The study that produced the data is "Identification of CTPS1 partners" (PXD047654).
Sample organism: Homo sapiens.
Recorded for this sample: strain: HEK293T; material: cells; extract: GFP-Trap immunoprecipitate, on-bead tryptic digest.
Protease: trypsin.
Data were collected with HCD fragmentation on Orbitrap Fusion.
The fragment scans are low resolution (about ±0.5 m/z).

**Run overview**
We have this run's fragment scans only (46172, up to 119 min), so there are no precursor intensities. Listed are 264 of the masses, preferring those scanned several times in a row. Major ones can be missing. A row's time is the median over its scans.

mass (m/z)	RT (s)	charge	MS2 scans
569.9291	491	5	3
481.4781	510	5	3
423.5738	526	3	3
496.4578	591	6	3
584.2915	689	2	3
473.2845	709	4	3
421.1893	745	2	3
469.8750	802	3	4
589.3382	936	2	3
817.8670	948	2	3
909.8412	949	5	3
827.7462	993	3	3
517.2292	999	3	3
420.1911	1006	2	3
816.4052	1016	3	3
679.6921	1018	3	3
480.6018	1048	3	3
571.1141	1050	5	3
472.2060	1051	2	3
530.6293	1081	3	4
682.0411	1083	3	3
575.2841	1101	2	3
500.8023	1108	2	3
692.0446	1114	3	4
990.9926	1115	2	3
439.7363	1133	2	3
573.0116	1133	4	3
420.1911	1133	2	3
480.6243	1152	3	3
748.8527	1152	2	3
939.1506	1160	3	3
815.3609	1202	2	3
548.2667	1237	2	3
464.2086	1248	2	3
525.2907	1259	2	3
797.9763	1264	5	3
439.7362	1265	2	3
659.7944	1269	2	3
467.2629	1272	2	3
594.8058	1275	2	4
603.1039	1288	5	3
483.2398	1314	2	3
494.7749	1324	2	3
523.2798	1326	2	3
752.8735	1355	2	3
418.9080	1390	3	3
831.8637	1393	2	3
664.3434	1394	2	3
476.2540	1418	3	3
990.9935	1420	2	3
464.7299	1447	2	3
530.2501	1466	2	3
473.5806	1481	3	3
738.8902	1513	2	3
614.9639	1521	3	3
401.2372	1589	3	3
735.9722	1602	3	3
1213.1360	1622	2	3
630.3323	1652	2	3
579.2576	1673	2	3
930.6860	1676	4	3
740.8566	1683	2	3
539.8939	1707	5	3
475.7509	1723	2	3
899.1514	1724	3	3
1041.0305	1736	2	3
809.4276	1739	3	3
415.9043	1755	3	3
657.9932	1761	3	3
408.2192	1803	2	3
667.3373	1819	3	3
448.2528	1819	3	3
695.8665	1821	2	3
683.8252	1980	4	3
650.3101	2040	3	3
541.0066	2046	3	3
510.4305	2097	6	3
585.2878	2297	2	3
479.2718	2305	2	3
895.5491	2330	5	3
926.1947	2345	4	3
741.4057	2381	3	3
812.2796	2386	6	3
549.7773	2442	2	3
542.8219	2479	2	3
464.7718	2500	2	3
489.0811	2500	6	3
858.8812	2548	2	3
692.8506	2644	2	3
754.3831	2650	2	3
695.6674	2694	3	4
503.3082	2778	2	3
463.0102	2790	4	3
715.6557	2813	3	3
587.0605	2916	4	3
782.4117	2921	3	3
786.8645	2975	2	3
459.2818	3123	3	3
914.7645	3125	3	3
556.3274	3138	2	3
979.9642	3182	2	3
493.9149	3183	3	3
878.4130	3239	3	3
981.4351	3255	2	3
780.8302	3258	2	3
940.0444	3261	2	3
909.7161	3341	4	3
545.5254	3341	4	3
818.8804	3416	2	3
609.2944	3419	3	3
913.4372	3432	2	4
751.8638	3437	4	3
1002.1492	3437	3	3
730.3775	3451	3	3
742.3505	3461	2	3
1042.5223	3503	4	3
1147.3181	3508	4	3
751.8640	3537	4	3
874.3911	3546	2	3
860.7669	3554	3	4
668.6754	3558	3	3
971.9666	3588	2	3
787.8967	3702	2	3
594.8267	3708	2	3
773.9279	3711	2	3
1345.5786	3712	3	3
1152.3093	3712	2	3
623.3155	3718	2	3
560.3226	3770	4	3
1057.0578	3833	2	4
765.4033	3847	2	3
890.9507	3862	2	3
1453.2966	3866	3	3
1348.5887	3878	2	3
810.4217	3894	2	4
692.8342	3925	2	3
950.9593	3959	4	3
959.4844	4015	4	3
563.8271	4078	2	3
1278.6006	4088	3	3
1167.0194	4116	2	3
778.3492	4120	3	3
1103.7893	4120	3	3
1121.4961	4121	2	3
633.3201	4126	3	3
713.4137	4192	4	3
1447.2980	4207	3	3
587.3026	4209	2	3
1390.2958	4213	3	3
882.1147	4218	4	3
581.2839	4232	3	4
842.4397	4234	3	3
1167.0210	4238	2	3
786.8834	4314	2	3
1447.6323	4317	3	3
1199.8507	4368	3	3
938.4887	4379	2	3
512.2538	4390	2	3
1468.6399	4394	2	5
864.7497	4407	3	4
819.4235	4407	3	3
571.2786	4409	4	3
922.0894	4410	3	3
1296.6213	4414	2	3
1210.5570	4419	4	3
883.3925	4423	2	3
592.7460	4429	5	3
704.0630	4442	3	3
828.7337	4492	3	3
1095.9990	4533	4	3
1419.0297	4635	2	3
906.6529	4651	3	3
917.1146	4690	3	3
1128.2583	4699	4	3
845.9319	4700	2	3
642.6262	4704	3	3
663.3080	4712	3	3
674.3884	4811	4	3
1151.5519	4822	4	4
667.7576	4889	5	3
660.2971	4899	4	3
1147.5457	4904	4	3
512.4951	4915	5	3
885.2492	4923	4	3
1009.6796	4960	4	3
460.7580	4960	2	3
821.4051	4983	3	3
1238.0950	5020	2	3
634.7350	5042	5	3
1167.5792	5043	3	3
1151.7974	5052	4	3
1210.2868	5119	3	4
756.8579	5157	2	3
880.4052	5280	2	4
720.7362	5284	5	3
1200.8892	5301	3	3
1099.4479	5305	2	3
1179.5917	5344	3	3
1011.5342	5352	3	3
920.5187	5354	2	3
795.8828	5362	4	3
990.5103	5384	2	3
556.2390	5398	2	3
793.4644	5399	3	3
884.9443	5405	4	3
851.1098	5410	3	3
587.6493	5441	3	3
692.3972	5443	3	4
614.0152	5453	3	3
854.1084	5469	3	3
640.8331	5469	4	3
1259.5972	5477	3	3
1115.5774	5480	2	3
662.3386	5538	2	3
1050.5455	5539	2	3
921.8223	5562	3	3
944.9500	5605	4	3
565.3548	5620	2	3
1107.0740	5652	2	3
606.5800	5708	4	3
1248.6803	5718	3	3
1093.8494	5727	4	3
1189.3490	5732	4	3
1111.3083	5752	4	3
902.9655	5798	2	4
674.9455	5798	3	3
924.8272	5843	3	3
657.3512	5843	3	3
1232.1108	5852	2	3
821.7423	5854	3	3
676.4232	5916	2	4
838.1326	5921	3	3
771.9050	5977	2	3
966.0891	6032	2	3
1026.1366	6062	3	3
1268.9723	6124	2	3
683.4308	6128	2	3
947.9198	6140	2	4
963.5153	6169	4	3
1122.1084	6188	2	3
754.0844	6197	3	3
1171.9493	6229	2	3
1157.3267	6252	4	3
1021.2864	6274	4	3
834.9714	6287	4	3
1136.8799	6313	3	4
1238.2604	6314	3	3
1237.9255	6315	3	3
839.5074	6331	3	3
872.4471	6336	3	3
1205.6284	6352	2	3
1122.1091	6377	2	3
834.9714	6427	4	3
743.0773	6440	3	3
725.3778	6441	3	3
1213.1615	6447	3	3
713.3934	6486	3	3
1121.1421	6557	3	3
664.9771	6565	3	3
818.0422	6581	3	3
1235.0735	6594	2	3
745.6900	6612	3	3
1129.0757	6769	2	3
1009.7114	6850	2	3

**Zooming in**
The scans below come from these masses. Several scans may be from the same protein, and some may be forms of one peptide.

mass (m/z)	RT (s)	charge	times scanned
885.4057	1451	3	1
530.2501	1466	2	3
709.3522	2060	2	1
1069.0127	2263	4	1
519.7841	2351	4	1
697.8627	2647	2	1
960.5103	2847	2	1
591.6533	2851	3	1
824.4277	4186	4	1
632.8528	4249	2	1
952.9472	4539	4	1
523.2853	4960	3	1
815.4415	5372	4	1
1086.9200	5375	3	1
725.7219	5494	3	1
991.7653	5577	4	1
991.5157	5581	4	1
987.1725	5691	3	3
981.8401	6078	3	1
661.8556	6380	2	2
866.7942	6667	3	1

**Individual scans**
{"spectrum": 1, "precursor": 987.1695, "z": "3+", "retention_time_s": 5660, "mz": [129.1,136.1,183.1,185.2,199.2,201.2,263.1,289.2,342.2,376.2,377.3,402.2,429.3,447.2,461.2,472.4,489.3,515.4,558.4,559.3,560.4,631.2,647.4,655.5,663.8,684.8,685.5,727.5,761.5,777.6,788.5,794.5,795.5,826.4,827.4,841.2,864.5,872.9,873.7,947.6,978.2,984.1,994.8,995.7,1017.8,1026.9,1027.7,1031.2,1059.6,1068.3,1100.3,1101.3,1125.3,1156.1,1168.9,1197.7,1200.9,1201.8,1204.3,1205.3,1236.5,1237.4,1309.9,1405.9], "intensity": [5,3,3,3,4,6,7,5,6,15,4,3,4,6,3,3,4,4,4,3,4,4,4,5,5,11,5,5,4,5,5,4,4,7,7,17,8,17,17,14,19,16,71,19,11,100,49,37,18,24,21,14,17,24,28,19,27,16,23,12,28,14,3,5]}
Best candidate: FDLLASNFPPLPGSSSRM(+15.99)PGELVLENR
Estimated confidence: fairly high, 90%
Source protein: La-related protein 4 (LARP4, Q71RC2)
Ion assignments: b3 at 376.2; b3 13C at 377.3; b5 at 560.4; b6 at 647.4; b7 at 761.5; y7 at 872.9; y18^2+ at 978.2; y19-H2O^2+ at 1017.8; y9 or y19^2+ at 1026.9; y20^2+ or b21-H2O^2+ at 1100.3; y22^2+ at 1200.9; y23^2+ at 1236.5

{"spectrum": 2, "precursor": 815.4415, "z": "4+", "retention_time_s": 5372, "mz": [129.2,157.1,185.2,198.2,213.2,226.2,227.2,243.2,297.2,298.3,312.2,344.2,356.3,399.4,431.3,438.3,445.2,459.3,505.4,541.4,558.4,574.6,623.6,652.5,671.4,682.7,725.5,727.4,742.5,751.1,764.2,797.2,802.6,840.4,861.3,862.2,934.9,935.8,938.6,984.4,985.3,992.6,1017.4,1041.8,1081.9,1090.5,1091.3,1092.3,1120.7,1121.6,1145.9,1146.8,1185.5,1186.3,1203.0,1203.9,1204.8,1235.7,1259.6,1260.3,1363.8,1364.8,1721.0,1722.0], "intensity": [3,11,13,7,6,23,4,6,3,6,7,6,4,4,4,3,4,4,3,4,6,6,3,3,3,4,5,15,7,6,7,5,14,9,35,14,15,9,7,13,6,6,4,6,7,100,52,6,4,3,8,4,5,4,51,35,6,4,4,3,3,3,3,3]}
Best candidate: ALLTTNQLPQPDVFPLFKDKGGPEFSSALK
Estimated confidence: high, 99%
Source protein: Protein AATF (AATF, Q9NY61)
Ion assignments: y1-H2O at 129.2; a2 at 157.1; b2 at 185.2; y2-NH3 at 243.2; b3 at 298.3; b4 at 399.4; y5 at 505.4; y16^3+ at 574.6; y17^3+ at 623.6; y6 at 652.5; b7-NH3 at 725.5; y20^3+ at 727.4; b7 at 742.5; y22^3+ at 802.6; y16^2+ at 861.3; y17^2+ at 934.9; y18^2+ at 984.4; y10 at 992.6; y19^2+ at 1041.8; y20^2+ at 1090.5; y11 at 1120.7; y11 13C at 1121.6; y22^2+ at 1203.0; y12 at 1235.7; y23^2+ at 1259.6; y13 at 1363.8; y16 at 1721.0; y16 13C at 1722.0

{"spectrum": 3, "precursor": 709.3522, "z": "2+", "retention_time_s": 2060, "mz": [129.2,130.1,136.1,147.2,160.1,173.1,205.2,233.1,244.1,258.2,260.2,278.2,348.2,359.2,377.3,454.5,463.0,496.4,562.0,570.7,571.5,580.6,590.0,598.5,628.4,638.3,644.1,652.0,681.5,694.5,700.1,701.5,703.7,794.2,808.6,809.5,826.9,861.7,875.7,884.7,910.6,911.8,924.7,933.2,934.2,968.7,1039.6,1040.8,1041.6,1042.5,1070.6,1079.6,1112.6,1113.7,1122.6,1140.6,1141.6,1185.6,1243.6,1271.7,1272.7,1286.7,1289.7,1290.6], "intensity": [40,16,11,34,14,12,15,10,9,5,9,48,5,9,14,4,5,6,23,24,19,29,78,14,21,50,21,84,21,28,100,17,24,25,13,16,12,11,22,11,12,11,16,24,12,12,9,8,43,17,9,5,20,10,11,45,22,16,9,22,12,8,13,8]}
Best candidate: MTDFDRFKVMK
Estimated confidence: high, 99%
Source protein: Large ribosomal subunit protein eL14 (RPL14, P50914)
Ion assignments: y1-H2O at 129.2; y1 at 147.2; a2 at 205.2; b2 at 233.1; y2-H2O at 260.2; y2 at 278.2; b3 at 348.2; y3-H2O at 359.2; y3 at 377.3; y10^2+ at 644.1; precursor-H2O^2+ at 700.1; y6 at 808.6; b8 at 1041.6; b8 13C at 1042.5; y8 at 1070.6; a9 at 1112.6; b9-H2O at 1122.6; b9 at 1140.6; b9 13C at 1141.6; y9 at 1185.6; a10 at 1243.6; b10 at 1271.7; b10 13C at 1272.7; y10 at 1286.7

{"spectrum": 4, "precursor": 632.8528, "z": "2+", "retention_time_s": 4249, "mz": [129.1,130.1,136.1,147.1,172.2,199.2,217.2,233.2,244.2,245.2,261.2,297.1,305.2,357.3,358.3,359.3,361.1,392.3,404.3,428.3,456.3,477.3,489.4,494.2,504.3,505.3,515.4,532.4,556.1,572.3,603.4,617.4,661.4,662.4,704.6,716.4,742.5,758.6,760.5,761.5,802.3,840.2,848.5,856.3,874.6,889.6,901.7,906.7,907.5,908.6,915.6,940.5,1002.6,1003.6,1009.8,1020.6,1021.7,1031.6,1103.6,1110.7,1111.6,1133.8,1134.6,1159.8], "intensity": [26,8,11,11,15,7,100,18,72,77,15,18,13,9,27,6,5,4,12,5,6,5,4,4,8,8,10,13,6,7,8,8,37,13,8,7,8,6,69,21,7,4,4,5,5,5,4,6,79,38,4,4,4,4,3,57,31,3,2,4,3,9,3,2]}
Best candidate: MLLFVEQVASK
Estimated confidence: high, 99%
Source protein: La-related protein 4 (LARP4, Q71RC2)
Ion assignments: y1-H2O at 129.1; y1 at 147.1; a2 at 217.2; b2 at 245.2; y3 at 305.2; b3 at 358.3; b3 13C at 359.3; y4 at 404.3; a4 at 477.3; b4 at 505.3; y5-NH3 at 515.4; y5 at 532.4; y6 at 661.4; y6 13C at 662.4; y7-H2O at 742.5; y7 at 760.5; y7 13C at 761.5; y8-H2O at 889.6; y8 at 907.5; y8 13C at 908.6; y9-H2O at 1002.6; y9 at 1020.6; y9 13C at 1021.7; b9 at 1031.6; y10 at 1133.8; y10 13C at 1134.6

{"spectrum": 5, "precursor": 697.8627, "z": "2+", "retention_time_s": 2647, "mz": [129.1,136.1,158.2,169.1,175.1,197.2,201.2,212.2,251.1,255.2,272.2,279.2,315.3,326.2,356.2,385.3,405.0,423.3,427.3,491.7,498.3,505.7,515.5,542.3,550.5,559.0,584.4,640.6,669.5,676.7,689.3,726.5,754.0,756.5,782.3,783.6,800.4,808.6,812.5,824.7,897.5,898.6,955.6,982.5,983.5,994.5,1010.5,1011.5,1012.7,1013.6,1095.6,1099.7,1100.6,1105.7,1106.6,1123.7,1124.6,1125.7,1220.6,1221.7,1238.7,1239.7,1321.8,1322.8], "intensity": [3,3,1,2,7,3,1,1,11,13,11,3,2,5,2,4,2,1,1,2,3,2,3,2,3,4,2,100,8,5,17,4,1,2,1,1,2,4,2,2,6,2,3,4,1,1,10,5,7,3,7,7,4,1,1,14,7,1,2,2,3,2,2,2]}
Best candidate: DYSGFRGNIIPR
Estimated confidence: high, 99%
Source protein: La-related protein 4 (LARP4, Q71RC2)
Ion assignments: imm Y at 136.1; y1 at 175.1; a2 at 251.1; y2-NH3 at 255.2; y2 at 272.2; b2 at 279.2; y3 at 385.3; b4 at 423.3; y4 at 498.3; y9^2+ at 515.5; y10^2+ at 559.0; y11^2+ at 640.6; y6 at 669.5; b6 at 726.5; y7-NH3 at 808.6; b8 at 897.5; b8 13C at 898.6; y8-NH3 at 955.6; a9 at 982.5; b9 at 1010.5; b9 13C at 1011.5; y9-NH3 at 1012.7; y9-NH3 13C at 1013.6; a10 at 1095.6; y10-NH3 at 1099.7; y10-NH3 13C at 1100.6; b10 at 1123.7; b10 13C at 1124.6; b11 at 1220.6; b11 13C at 1221.7

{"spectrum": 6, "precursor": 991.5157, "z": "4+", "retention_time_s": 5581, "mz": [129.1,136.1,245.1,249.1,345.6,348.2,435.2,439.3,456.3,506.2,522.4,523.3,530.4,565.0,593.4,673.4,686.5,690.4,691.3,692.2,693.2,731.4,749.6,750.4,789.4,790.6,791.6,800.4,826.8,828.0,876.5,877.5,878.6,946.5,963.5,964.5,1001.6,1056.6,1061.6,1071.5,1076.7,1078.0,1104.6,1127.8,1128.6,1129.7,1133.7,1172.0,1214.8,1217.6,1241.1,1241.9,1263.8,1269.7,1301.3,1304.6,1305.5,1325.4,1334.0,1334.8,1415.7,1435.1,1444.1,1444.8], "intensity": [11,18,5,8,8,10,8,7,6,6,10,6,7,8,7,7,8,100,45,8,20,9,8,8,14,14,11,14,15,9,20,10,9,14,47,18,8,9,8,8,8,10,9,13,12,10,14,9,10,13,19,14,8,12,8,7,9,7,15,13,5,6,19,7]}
Best candidate: TM(+15.99)VSLGVKNPLLDLTALEDKPLDEGYGISSVPSASNSK picked at isotope +1
Estimated confidence: high, 98%
Source protein: General transcription factor IIH subunit 1 (GTF2H1, P32780)
Ion assignments: y1-H2O at 129.1; imm Y at 136.1; b2 at 249.1; y3 or b3 at 348.2; y4 or b4 at 435.2; y5 at 506.2; b10^2+ at 522.4; b5-H2O at 530.4; y6 at 593.4; y7-NH3 at 673.4; b7-H2O at 686.5; y7 at 690.4; y7 13C at 691.3; b13^2+ at 693.2; b14^2+ at 749.6; y8 at 789.4; y9 at 876.5; y9 13C at 877.5; b9 or y10-NH3 at 946.5; y10 at 963.5; y10 13C at 964.5; y11 at 1076.7; b20^2+ at 1078.0; y12 at 1133.7; b23^2+ at 1241.1; b12 at 1269.7; b24^2+ at 1305.5; b25^2+ at 1334.0; b27^2+ at 1444.1

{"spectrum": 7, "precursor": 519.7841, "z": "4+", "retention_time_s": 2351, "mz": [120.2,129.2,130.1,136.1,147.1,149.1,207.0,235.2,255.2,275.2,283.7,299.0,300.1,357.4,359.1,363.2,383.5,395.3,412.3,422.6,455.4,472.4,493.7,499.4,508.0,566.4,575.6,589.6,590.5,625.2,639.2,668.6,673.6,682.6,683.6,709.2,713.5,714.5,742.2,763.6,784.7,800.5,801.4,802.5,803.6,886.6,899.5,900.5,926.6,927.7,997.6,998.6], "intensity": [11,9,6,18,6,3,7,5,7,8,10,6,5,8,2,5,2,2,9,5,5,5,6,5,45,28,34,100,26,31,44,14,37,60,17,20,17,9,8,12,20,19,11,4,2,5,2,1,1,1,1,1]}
Best candidate: RFVEVGRVAYVSFGPHAGK
Estimated confidence: high, 99%
Source protein: Large ribosomal subunit protein eL14 (RPL14, P50914)
Ion assignments: imm F at 120.2; a1 or y1-H2O at 129.2; imm Y at 136.1; y1 at 147.1; y5^2+ at 255.2; y3 at 275.2; y6^2+ at 283.7; y7^2+ at 357.4; y4 at 412.3; b12^3+ at 455.4; b8^2+ at 472.4; b9^2+ at 508.0; y6 at 566.4; b10^2+ at 589.6; b17^3+ at 625.2; b11^2+ at 639.2; b12-H2O^2+ at 673.6; b12^2+ at 682.6; y7 at 713.5; y7 13C at 714.5; b14^2+ at 784.7; y8 at 800.5; y8 13C at 801.4; y9 at 899.5; y9 13C at 900.5

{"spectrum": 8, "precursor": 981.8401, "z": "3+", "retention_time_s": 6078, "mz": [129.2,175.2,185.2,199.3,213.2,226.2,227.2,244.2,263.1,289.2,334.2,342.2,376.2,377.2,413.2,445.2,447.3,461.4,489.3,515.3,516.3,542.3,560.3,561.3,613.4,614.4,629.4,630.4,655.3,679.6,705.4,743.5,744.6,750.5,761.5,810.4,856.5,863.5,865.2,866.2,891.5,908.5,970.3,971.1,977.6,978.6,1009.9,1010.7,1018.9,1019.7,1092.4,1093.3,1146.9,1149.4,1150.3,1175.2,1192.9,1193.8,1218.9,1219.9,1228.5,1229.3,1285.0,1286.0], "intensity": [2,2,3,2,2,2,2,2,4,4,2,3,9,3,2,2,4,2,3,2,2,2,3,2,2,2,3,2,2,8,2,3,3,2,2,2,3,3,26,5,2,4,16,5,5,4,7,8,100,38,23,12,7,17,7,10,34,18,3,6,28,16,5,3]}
Compared with scan 1, this peptide measures about 15.99 Da lighter. Recurring here: scan 1's b3 and b5. Moved by the same mass, divided by the ion's charge: scan 1's y18^2+ to 970.3, y22^2+ to 1192.9, y23^2+ to 1228.5.
Best candidate: FDLLASNFPPLPGSSSRMPGELVLENR
Estimated confidence: high, 99%
Source protein: La-related protein 4 (LARP4, Q71RC2)
Ion assignments: b2 at 263.1; y2 at 289.2; b3 at 376.2; b3 13C at 377.2; b4 at 489.3; b5-H2O at 542.3; b5 at 560.3; b6-H2O at 629.4; y19^3+ at 679.6; y13^2+ at 744.6; y16^2+ at 865.2; b8-NH3 at 891.5; b8 at 908.5; y18^2+ at 970.3; y19^2+ at 1018.9; y20^2+ or b21-H2O^2+ at 1092.4; y21^2+ at 1149.4; y22^2+ at 1192.9; y23^2+ at 1228.5; y24^2+ at 1285.0

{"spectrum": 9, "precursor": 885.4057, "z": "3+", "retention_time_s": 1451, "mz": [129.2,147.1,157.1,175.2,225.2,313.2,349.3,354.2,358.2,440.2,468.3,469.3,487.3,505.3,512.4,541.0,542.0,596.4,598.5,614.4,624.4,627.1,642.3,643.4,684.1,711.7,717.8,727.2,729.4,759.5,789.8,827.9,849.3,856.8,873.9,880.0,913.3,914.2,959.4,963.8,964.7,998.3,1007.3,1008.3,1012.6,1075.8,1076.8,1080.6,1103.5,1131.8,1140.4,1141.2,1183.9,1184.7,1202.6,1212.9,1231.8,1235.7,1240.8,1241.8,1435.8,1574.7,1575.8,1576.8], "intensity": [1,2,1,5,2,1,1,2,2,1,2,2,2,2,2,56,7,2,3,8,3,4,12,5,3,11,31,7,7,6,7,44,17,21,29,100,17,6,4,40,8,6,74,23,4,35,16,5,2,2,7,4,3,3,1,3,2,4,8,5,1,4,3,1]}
Best candidate: SSGGSEHSTEGSVSLGDGQLNRYSSR
Estimated confidence: high, 99%
Source protein: La-related protein 4 (LARP4, Q71RC2)
Ion assignments: b6-H2O at 487.3; b6 at 505.3; y9^2+ at 541.0; y10^2+ at 598.5; a7 at 614.4; b7-H2O at 624.4; y11^2+ at 627.1; b7 at 642.3; b7 13C at 643.4; y20-H2O^3+ or y20-NH3^3+ at 711.7; y20^3+ or y13-H2O^2+ at 717.8; y13^2+ at 727.2; b8 at 729.4; y25^3+ at 856.8; y17^2+ at 913.3; b10 at 959.4; y18^2+ at 963.8; y19^2+ at 1007.3; y20^2+ at 1075.8; y9 at 1080.6; b12 at 1103.5; y21^2+ at 1140.4; y22^2+ at 1183.9; b13 at 1202.6; y11-NH3 at 1235.7; b17 at 1574.7; b17 13C at 1575.8

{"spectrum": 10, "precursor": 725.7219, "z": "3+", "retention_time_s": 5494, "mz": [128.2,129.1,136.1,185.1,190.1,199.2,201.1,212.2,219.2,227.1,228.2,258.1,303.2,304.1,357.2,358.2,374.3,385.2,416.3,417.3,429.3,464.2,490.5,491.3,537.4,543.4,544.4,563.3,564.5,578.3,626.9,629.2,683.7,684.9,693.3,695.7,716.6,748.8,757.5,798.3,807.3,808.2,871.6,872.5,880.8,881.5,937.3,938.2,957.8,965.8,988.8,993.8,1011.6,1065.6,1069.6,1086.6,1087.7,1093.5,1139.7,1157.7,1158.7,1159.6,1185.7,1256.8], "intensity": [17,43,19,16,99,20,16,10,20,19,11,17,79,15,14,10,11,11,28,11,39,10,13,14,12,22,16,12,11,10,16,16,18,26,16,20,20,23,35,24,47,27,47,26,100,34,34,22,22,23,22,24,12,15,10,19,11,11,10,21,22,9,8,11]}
Best candidate: (+42.01)-M(+15.99)LLFVEQVASKGTGLNPNAK
Estimated confidence: high, 99%
Source protein: La-related protein 4 (LARP4, Q71RC2)
Ion assignments: b1 at 190.1; b2 at 303.2; b3 at 416.3; b3 13C at 417.3; y4 at 429.3; y5 at 543.4; b4 at 563.3; y13^2+ at 629.2; y14^2+ at 693.3; y15^2+ at 757.5; y16^2+ at 807.3; y9 at 871.6; y9 13C at 872.5; y17^2+ at 880.8; y18^2+ at 937.3; y19^2+ at 993.8; y11-NH3 at 1069.6; y11 at 1086.6; y11 13C at 1087.7; y12-H2O at 1139.7; y12 at 1157.7; y13 at 1256.8

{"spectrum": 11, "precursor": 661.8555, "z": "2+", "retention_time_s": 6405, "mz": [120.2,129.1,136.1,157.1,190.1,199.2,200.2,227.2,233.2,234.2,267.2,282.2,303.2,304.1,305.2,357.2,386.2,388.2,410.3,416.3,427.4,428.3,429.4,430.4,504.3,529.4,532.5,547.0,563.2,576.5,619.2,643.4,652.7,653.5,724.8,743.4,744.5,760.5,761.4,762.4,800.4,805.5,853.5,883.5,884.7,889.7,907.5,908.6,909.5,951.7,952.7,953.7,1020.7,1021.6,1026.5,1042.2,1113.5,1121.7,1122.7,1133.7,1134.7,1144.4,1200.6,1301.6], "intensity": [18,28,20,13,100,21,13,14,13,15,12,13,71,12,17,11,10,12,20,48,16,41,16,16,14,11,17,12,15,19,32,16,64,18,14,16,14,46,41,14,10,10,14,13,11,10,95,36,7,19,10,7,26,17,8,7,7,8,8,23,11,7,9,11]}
Relative to scan 10, the neutral mass is about 852.45 Da lighter. Recurring here: scan 10's b1, b2, b3 and b4. Moved by the same mass: scan 10's y11 to 234.2 (y2 here), y12 to 305.2 (y3 here).
Best candidate: (+42.01)-M(+15.99)LLFVEQVASK
Estimated confidence: high, 99%
Source protein: La-related protein 4 (LARP4, Q71RC2)
Ion assignments: imm F at 120.2; y1-H2O at 129.1; b1 at 190.1; y2 at 234.2; b2 at 303.2; y3 at 305.2; a3 at 388.2; b3 at 416.3; y5 at 532.5; b4 at 563.2; y6-H2O at 643.4; precursor-H2O^2+ at 652.7; y7-NH3 at 743.4; y7 at 760.5; y8 at 907.5; y8 13C at 908.6; y9 at 1020.7; y9 13C at 1021.6; y10 at 1133.7; y10 13C at 1134.7

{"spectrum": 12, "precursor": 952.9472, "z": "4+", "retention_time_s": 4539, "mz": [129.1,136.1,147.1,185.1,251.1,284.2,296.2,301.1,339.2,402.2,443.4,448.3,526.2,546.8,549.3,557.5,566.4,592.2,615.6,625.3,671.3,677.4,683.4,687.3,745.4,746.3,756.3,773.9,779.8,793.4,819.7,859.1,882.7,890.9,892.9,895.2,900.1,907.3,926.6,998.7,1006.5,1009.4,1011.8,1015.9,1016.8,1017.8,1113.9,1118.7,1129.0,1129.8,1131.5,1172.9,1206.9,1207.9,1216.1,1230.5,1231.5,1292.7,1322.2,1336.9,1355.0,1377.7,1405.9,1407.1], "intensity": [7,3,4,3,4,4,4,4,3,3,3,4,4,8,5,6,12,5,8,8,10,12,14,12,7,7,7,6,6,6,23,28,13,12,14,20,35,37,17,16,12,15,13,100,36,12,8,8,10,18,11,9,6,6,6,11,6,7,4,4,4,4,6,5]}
Best candidate: NGEENKDDDNVFSSNLPSEPVDISTAMSERALAQK picked at isotope +1
Estimated confidence: fairly high, 90%
Source protein: Protein SON (SON, P18583)
Ion assignments: y1-H2O at 129.1; y1 at 147.1; b3-NH3 at 284.2; b3 at 301.1; a4 at 402.2; b5-H2O at 526.2; b10^2+ at 566.4; b11^2+ at 615.6; y19^3+ at 677.4; y16^2+ at 859.1; y19-H2O^2+ at 1006.5; y19^2+ at 1015.9; y21^2+ at 1129.0; b10 at 1131.5; y22^2+ at 1172.9; b11 at 1230.5; b11 13C at 1231.5; y12 at 1292.7; b12 at 1377.7; y13 at 1405.9; y13 13C at 1407.1

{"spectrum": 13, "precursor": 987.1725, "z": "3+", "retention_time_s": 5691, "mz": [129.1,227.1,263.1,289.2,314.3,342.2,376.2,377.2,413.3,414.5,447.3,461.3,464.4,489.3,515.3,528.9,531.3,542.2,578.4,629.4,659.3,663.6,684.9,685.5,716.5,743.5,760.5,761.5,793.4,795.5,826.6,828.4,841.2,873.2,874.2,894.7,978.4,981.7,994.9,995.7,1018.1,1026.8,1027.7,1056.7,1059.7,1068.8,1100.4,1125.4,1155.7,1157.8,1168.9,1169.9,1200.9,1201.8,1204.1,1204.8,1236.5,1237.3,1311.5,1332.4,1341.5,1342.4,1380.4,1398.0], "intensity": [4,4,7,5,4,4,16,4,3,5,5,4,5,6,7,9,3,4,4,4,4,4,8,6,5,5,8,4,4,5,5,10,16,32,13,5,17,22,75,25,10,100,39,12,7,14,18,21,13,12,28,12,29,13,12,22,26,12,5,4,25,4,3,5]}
The same precursor as scan 1. Recurring here: scan 1's b3, y18^2+, y22^2+ and y23^2+.
Best candidate: FDLLASNFPPLPGSSSRM(+15.99)PGELVLENR
Estimated confidence: fairly high, 90%
Source protein: La-related protein 4 (LARP4, Q71RC2)
Ion assignments: b2 at 263.1; y2 at 289.2; b3 at 376.2; b3 13C at 377.2; a4 at 461.3; b4 at 489.3; y4 at 531.3; b5-H2O at 542.2; b6-H2O at 629.4; y19^3+ at 684.9; b13^2+ at 685.5; y16^2+ at 873.2; y18^2+ at 978.4; y19^2+ at 1026.8; y20^2+ or b21-H2O^2+ at 1100.4; y10-H2O at 1155.7; y22^2+ at 1200.9; y23^2+ at 1236.5

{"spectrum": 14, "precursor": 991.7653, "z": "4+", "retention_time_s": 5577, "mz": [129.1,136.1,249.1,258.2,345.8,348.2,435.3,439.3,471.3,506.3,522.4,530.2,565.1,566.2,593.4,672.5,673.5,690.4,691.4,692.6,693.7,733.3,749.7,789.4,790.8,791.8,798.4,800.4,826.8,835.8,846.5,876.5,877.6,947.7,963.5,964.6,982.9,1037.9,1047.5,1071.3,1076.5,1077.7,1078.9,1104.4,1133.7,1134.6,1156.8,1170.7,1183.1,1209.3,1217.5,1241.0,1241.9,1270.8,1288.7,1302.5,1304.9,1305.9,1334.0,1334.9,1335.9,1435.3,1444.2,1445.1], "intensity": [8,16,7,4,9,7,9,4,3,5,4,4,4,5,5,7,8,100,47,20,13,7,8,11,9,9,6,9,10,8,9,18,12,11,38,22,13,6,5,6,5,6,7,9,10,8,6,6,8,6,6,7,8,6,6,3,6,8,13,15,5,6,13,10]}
Best candidate: TM(+15.99)VSLGVKNPLLDLTALEDKPLDEGYGISSVPSASNSK picked at isotope +2
Estimated confidence: fairly high, 90%
Alternatives: TM(+15.99)VSLGVKN(+0.98)PLLDLTALEDKPLDEGYGISSVPSASNSK picked at isotope +1, very low, 10%
The extra dalton could be deamidation or an isotope peak.
Source protein: General transcription factor IIH subunit 1 (GTF2H1, P32780)
Ion assignments for the leading candidate: y1-H2O at 129.1; imm Y at 136.1; b2 at 249.1; y7^2+ at 345.8; y4 or b4 at 435.3; y5 at 506.3; b10^2+ at 522.4; b5-H2O at 530.2; y6 at 593.4; y7-NH3 at 673.5; y7 at 690.4; y7 13C at 691.4; b14^2+ at 749.7; y8 at 789.4; b15^2+ at 800.4; b16^2+ at 835.8; y9 at 876.5; y9 13C at 877.6; y10 at 963.5; y10 13C at 964.6; y11 at 1076.5; y12 at 1133.7; y12 13C at 1134.6; b11 at 1156.8; a12 at 1241.9; b25^2+ at 1334.0; b27^2+ at 1444.2

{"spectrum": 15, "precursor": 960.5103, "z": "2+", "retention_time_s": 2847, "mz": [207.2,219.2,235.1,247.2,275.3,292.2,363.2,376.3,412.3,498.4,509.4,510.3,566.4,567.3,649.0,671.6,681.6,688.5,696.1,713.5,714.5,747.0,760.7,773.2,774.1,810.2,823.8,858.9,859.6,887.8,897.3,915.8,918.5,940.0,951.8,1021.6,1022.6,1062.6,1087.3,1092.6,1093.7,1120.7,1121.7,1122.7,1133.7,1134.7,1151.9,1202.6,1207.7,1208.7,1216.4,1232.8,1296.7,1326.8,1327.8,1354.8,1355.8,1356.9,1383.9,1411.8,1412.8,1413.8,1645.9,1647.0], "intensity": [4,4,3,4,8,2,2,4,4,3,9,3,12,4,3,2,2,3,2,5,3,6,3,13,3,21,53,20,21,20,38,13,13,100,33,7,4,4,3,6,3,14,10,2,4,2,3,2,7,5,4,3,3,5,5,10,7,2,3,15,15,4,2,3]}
Relative to scan 7, this peptide measures about 156.10 Da lighter. Recurring here: scan 7's y3, y4, y6 and y7.
Best candidate: FVEVGRVAYVSFGPHAGK
Estimated confidence: high, 99%
Source protein: Large ribosomal subunit protein eL14 (RPL14, P50914)
Ion assignments: a2 at 219.2; b2 at 247.2; y3 at 275.3; b3 at 376.3; y4 at 412.3; y5 at 509.4; y5 13C at 510.3; y6 at 566.4; b6 at 688.5; y7 at 713.5; y7 13C at 714.5; y15^2+ at 773.2; b15^2+ at 823.8; b16^2+ at 858.9; b17^2+ at 887.8; precursor-H2O^2+ at 951.8; b9 at 1021.6; b9 13C at 1022.6; y10 at 1062.6; a10 at 1092.6; b10 at 1120.7; b10 13C at 1121.7; y11 at 1133.7; y11 13C at 1134.7; b11 at 1207.7; b11 13C at 1208.7; y12 at 1232.8; a12 at 1326.8; b12 at 1354.8; b12 13C at 1355.8; a13 at 1383.9; b13 at 1411.8; b13 13C at 1412.8; b15 at 1645.9

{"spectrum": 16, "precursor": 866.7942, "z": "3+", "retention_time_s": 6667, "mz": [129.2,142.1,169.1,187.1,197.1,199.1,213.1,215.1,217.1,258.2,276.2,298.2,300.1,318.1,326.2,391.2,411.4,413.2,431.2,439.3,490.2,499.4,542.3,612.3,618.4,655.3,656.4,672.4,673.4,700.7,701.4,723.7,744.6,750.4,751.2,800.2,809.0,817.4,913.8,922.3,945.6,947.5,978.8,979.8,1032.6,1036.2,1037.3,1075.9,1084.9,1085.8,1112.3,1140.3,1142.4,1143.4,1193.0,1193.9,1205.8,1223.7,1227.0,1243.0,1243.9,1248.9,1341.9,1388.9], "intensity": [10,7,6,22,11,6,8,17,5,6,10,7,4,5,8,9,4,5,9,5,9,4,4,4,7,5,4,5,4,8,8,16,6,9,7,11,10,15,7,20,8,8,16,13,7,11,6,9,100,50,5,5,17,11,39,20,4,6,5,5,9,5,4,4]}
Best candidate: LTTDPDLILEVLRSSPMVQVDEK
Estimated confidence: high, 99%
Source protein: La-related protein 4 (LARP4, Q71RC2)
Ion assignments: y1-H2O at 129.2; a2 at 187.1; b2-H2O at 197.1; b2 at 215.1; y2-H2O at 258.2; y2 at 276.2; b3-H2O at 298.2; y3 at 391.2; b4-H2O at 413.2; b4 at 431.2; y4 at 490.2; y5 at 618.4; y19^3+ at 723.7; y13^2+ at 744.6; y14^2+ at 809.0; y16^2+ at 922.3; y8 at 945.6; y17^2+ at 978.8; y9 at 1032.6; y18^2+ at 1036.2; y19^2+ at 1084.9; y20^2+ at 1142.4; y21^2+ at 1193.0; y22^2+ at 1243.0

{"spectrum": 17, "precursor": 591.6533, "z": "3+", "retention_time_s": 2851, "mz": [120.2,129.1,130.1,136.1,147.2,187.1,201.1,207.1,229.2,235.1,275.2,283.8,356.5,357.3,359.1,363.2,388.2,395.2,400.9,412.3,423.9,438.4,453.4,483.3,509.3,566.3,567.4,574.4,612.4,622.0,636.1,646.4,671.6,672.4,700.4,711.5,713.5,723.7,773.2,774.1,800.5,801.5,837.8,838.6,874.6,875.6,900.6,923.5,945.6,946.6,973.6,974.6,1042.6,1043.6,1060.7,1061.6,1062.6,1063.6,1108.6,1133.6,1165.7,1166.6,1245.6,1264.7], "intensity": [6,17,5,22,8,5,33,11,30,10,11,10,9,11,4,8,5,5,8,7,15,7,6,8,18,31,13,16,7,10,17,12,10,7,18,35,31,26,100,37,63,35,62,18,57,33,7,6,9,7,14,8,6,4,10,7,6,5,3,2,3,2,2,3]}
Compared with scan 15, this peptide measures about 147.07 Da lighter. Shared peaks include that scan's y3, y4, y5, y6, y7, y11 and y15^2+. Shifted by that mass: scan 15's b3 to 229.2 (b2 here), b9 to 874.6 (b8 here), b10 to 973.6 (b9 here), b11 to 1060.7 (b10 here), b13 to 1264.7 (b12 here).
Best candidate: VEVGRVAYVSFGPHAGK
Estimated confidence: high, 99%
Source protein: Large ribosomal subunit protein eL14 (RPL14, P50914)
Ion assignments: imm F at 120.2; y1-H2O at 129.1; imm Y at 136.1; y1 at 147.2; y2-NH3 at 187.1; a2 at 201.1; b2 at 229.2; y3 at 275.2; y6^2+ at 283.8; b7^2+ at 356.5; y7^2+ or a4 at 357.3; y4-NH3 at 395.2; y8^2+ at 400.9; y4 at 412.3; y5 at 509.3; y6 at 566.3; a6 at 612.4; b7 at 711.5; y7 at 713.5; y14^2+ at 723.7; y15^2+ at 773.2; y8 at 800.5; y8 13C at 801.5; y16^2+ at 837.8; b8 at 874.6; b8 13C at 875.6; a9 at 945.6; b9 at 973.6; b9 13C at 974.6; b10-H2O at 1042.6; b10 at 1060.7; b10 13C at 1061.6; y11 at 1133.6; b12 at 1264.7

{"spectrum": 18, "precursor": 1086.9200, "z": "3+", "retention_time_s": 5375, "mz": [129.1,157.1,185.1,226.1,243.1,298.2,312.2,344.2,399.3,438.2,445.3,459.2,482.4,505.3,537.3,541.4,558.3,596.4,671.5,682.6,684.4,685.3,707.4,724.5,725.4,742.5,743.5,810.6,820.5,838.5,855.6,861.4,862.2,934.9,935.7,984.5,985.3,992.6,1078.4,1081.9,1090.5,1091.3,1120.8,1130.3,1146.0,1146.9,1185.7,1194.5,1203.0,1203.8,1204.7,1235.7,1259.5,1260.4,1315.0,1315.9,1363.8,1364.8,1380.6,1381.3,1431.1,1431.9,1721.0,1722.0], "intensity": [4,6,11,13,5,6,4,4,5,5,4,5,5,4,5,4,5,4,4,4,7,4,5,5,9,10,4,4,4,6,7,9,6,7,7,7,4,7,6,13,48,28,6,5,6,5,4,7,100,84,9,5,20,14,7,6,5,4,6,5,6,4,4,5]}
The same neutral mass as scan 2, in a different charge state and at about the same time. Shared peaks include scan 2's y12, y13, y16, y16^2+, y18^2+, y20^2+, y22^2+ and y23^2+.
Best candidate: ALLTTNQLPQPDVFPLFKDKGGPEFSSALK
Estimated confidence: high, 99%
Source protein: Protein AATF (AATF, Q9NY61)
Ion assignments: y1-H2O at 129.1; b2 at 185.1; b3 at 298.2; b4 at 399.3; b5-H2O at 482.4; y5 at 505.3; b6-H2O at 596.4; y13^2+ at 682.6; b7-H2O at 724.5; b7-NH3 at 725.4; b7 at 742.5; b7 13C at 743.5; b8-NH3 at 838.5; b8 at 855.6; y16^2+ at 861.4; y18^2+ at 984.5; y10 at 992.6; y20^2+ at 1090.5; y11 at 1120.8; y22^2+ at 1203.0; y12 at 1235.7; y23^2+ at 1259.5; y13 at 1363.8; y13 13C at 1364.8; y25^2+ at 1380.6; y26^2+ at 1431.1; y16 at 1721.0

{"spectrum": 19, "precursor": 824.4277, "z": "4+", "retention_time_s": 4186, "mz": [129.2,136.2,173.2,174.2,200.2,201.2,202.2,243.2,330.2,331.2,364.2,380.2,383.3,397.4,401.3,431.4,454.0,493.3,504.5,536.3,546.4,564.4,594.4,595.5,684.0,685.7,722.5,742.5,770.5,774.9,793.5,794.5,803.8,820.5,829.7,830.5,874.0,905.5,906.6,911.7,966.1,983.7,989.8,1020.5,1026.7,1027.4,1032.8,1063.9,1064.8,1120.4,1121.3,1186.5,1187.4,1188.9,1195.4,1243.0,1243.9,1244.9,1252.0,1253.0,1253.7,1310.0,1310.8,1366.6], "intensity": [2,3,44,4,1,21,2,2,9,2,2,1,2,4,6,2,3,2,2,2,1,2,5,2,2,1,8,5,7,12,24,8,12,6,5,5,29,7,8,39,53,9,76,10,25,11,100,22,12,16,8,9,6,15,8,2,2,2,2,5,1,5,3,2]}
Best candidate: SLEAYLNQHLSGFGAEREATLTIAQYRAGK
Estimated confidence: high, 99%
Source protein: Acyl-CoA dehydrogenase family member 11 (ACAD11, Q709F0)
Ion assignments: y1-H2O at 129.2; imm Y at 136.2; a2 at 173.2; b2 at 201.2; b3 at 330.2; y7^2+ at 397.4; b4 at 401.3; y4 at 431.4; y8^2+ at 454.0; y9^2+ at 504.5; y5 at 594.4; y5 13C at 595.5; y6 at 722.5; y7 at 793.5; y7 13C at 794.5; y8 at 906.6; y19^2+ at 1020.5; y20^2+ or y29-H2O^3+ at 1063.9; y21^2+ at 1120.4; b22-H2O^2+ or b22-NH3^2+ at 1186.5; y22^2+ at 1188.9; b22^2+ at 1195.4; y23-H2O^2+ at 1243.9; y23^2+ at 1253.0; y24^2+ at 1310.0

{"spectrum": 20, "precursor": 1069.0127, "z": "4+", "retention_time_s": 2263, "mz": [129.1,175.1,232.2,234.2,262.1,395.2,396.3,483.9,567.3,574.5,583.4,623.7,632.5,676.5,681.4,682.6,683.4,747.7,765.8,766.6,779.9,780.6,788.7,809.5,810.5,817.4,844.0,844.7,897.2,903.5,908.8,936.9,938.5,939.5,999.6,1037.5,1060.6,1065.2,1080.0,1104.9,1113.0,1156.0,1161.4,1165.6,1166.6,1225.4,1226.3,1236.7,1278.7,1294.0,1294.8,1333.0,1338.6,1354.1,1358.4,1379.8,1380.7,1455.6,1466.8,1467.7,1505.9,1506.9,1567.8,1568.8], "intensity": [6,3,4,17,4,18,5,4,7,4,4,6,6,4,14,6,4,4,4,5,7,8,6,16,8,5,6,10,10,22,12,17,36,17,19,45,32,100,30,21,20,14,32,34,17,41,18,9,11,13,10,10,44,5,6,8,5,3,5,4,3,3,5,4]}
Best candidate: NFPAERHNPTVTGHQEQTYLQKETSTLQVEQNGDYGR
Estimated confidence: high, 99%
Source protein: La-related protein 4 (LARP4, Q71RC2)
Ion assignments: y1 at 175.1; y2 at 232.2; a2 at 234.2; b2 at 262.1; y3 at 395.2; y3 13C at 396.3; b8^2+ at 483.9; y5 at 567.3; b11^2+ at 632.5; y6 at 681.4; y6 13C at 682.6; b14^2+ at 779.9; y7 at 809.5; y7 13C at 810.5; b15^2+ at 844.0; b23-H2O^3+ or b23-NH3^3+ at 897.2; b16^2+ at 908.8; b24^3+ at 936.9; y8 at 938.5; y8 13C at 939.5; b26^3+ at 999.6; y9 at 1037.5; b28^3+ at 1080.0; b19^2+ at 1104.9; b29^3+ at 1113.0; b30^3+ at 1156.0; b20^2+ at 1161.4; y10 at 1165.6; y10 13C at 1166.6; b21^2+ at 1225.4; b32^3+ at 1236.7; y11 at 1278.7; b34^3+ or y22^2+ at 1294.0; y23^2+ at 1358.4; y12 at 1379.8; y12 13C at 1380.7; y13 at 1466.8; y13 13C at 1467.7; y26^2+ at 1505.9; y14 at 1567.8; y14 13C at 1568.8

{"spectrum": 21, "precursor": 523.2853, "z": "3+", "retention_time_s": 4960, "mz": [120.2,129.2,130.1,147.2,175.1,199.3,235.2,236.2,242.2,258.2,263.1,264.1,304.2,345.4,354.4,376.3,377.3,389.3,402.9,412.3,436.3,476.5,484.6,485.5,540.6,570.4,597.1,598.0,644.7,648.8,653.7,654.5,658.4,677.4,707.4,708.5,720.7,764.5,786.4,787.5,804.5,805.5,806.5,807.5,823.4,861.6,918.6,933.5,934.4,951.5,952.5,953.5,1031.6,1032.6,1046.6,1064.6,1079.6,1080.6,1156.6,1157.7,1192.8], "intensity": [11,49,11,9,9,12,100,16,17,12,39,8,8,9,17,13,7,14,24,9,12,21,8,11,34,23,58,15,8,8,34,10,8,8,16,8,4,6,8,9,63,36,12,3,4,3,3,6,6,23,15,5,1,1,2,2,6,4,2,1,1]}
Best candidate: DFILKFPHSAHQK
Estimated confidence: high, 99%
Source protein: Large ribosomal subunit protein eL14 (RPL14, P50914)
Ion assignments: imm F at 120.2; y1-H2O at 129.2; y1 at 147.2; a2 at 235.2; y4^2+ at 242.2; y2-NH3 at 258.2; b2 at 263.1; y6-H2O^2+ at 345.4; y6^2+ at 354.4; b3 at 376.3; y7^2+ at 402.9; y3 at 412.3; y11^3+ at 436.3; y8^2+ at 476.5; y9^2+ at 540.6; y5 at 570.4; y10^2+ at 597.1; y11-H2O^2+ at 644.7; y11^2+ at 653.7; y6 at 707.4; y6 13C at 708.5; b6 at 764.5; y7-H2O at 786.4; y7-NH3 at 787.5; y7 at 804.5; y7 13C at 805.5; b7 at 861.6; y8-H2O at 933.5; y8-NH3 at 934.4; y8 at 951.5; y8 13C at 952.5; y9 at 1079.6; y9 13C at 1080.6; b10 at 1156.6; b10 13C at 1157.7; y10 at 1192.8

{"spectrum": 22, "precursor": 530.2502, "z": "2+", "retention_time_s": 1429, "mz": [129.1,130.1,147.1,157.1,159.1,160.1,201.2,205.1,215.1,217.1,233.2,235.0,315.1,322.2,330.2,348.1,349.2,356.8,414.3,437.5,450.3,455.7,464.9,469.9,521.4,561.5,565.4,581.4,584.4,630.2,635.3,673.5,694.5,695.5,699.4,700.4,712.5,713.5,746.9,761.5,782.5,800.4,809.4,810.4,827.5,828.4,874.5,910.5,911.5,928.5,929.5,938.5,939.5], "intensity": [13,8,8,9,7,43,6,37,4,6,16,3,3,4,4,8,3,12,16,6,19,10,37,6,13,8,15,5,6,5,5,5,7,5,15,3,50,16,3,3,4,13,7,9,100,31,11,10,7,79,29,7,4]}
Compared with scan 3, the neutral mass is about 358.20 Da lighter. Recurring here: scan 3's b2, b3 and y1. Shifted by that mass, divided by the ion's charge: that scan's y6 to 450.3 (y3 here), y8 to 712.5 (y5 here), y9 to 827.5 (y6 here), y10 to 928.5 (y7 here), y10^2+ to 464.9 (y7^2+ here).
Best candidate: MTDFDRFK
Estimated confidence: high, 99%
Source protein: Large ribosomal subunit protein eL14 (RPL14, P50914)
Ion assignments: y1-H2O at 129.1; y1 at 147.1; a2 at 205.1; b2-H2O at 215.1; b2 at 233.2; b3-H2O at 330.2; b3 at 348.1; y5^2+ at 356.8; y6^2+ at 414.3; y3 at 450.3; y7^2+ at 464.9; precursor-H2O^2+ at 521.4; y4 at 565.4; y5-H2O at 694.5; y5 at 712.5; y5 13C at 713.5; y6-H2O at 809.4; y6-NH3 at 810.4; y6 at 827.5; y6 13C at 828.4; y7-H2O at 910.5; y7 at 928.5; y7 13C at 929.5

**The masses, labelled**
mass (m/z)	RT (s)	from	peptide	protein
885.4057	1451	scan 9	SSGGSEHSTEGSVSLGDGQLNRYSSR	LARP4
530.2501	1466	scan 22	MTDFDRFK	RPL14
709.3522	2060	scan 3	MTDFDRFKVMK	RPL14
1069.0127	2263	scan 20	NFPAERHNPTVTGHQEQTYLQKETSTLQVEQNGDYGR	LARP4
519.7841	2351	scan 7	RFVEVGRVAYVSFGPHAGK	RPL14
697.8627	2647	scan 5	DYSGFRGNIIPR	LARP4
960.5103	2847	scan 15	FVEVGRVAYVSFGPHAGK	RPL14
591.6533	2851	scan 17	VEVGRVAYVSFGPHAGK	RPL14
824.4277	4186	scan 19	SLEAYLNQHLSGFGAEREATLTIAQYRAGK	ACAD11
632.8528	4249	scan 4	MLLFVEQVASK	LARP4
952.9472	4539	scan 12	NGEENKDDDNVFSSNLPSEPVDISTAMSERALAQK picked at isotope +1	SON
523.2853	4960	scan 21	DFILKFPHSAHQK	RPL14
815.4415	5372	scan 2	ALLTTNQLPQPDVFPLFKDKGGPEFSSALK	AATF
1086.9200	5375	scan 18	ALLTTNQLPQPDVFPLFKDKGGPEFSSALK	AATF
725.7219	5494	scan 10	(+42.01)-M(+15.99)LLFVEQVASKGTGLNPNAK	LARP4
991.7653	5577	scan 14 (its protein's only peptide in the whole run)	TM(+15.99)VSLGVKNPLLDLTALEDKPLDEGYGISSVPSASNSK picked at isotope +2	GTF2H1 (rests on one peptide)
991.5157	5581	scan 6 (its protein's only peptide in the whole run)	TM(+15.99)VSLGVKNPLLDLTALEDKPLDEGYGISSVPSASNSK picked at isotope +1	GTF2H1 (rests on one peptide)
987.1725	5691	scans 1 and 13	FDLLASNFPPLPGSSSRM(+15.99)PGELVLENR	LARP4
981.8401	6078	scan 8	FDLLASNFPPLPGSSSRMPGELVLENR	LARP4
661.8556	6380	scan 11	(+42.01)-M(+15.99)LLFVEQVASK	LARP4
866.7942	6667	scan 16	LTTDPDLILEVLRSSPMVQVDEK	LARP4

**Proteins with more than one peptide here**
- Scans 1, 4, 5, 8, 9, 10, 11, 13, 16 and 20: 7 peptides of La-related protein 4 (LARP4, Q71RC2). These scans cover residues 1-20, 166-188, 381-443, 477-503 and 675-686 of its 724 residues.
- Scans 3, 7, 15, 17, 21 and 22: 6 peptides of Large ribosomal subunit protein eL14 (RPL14, P50914). These scans cover residues 5-23, 59-71 and 104-114 of its 215 residues.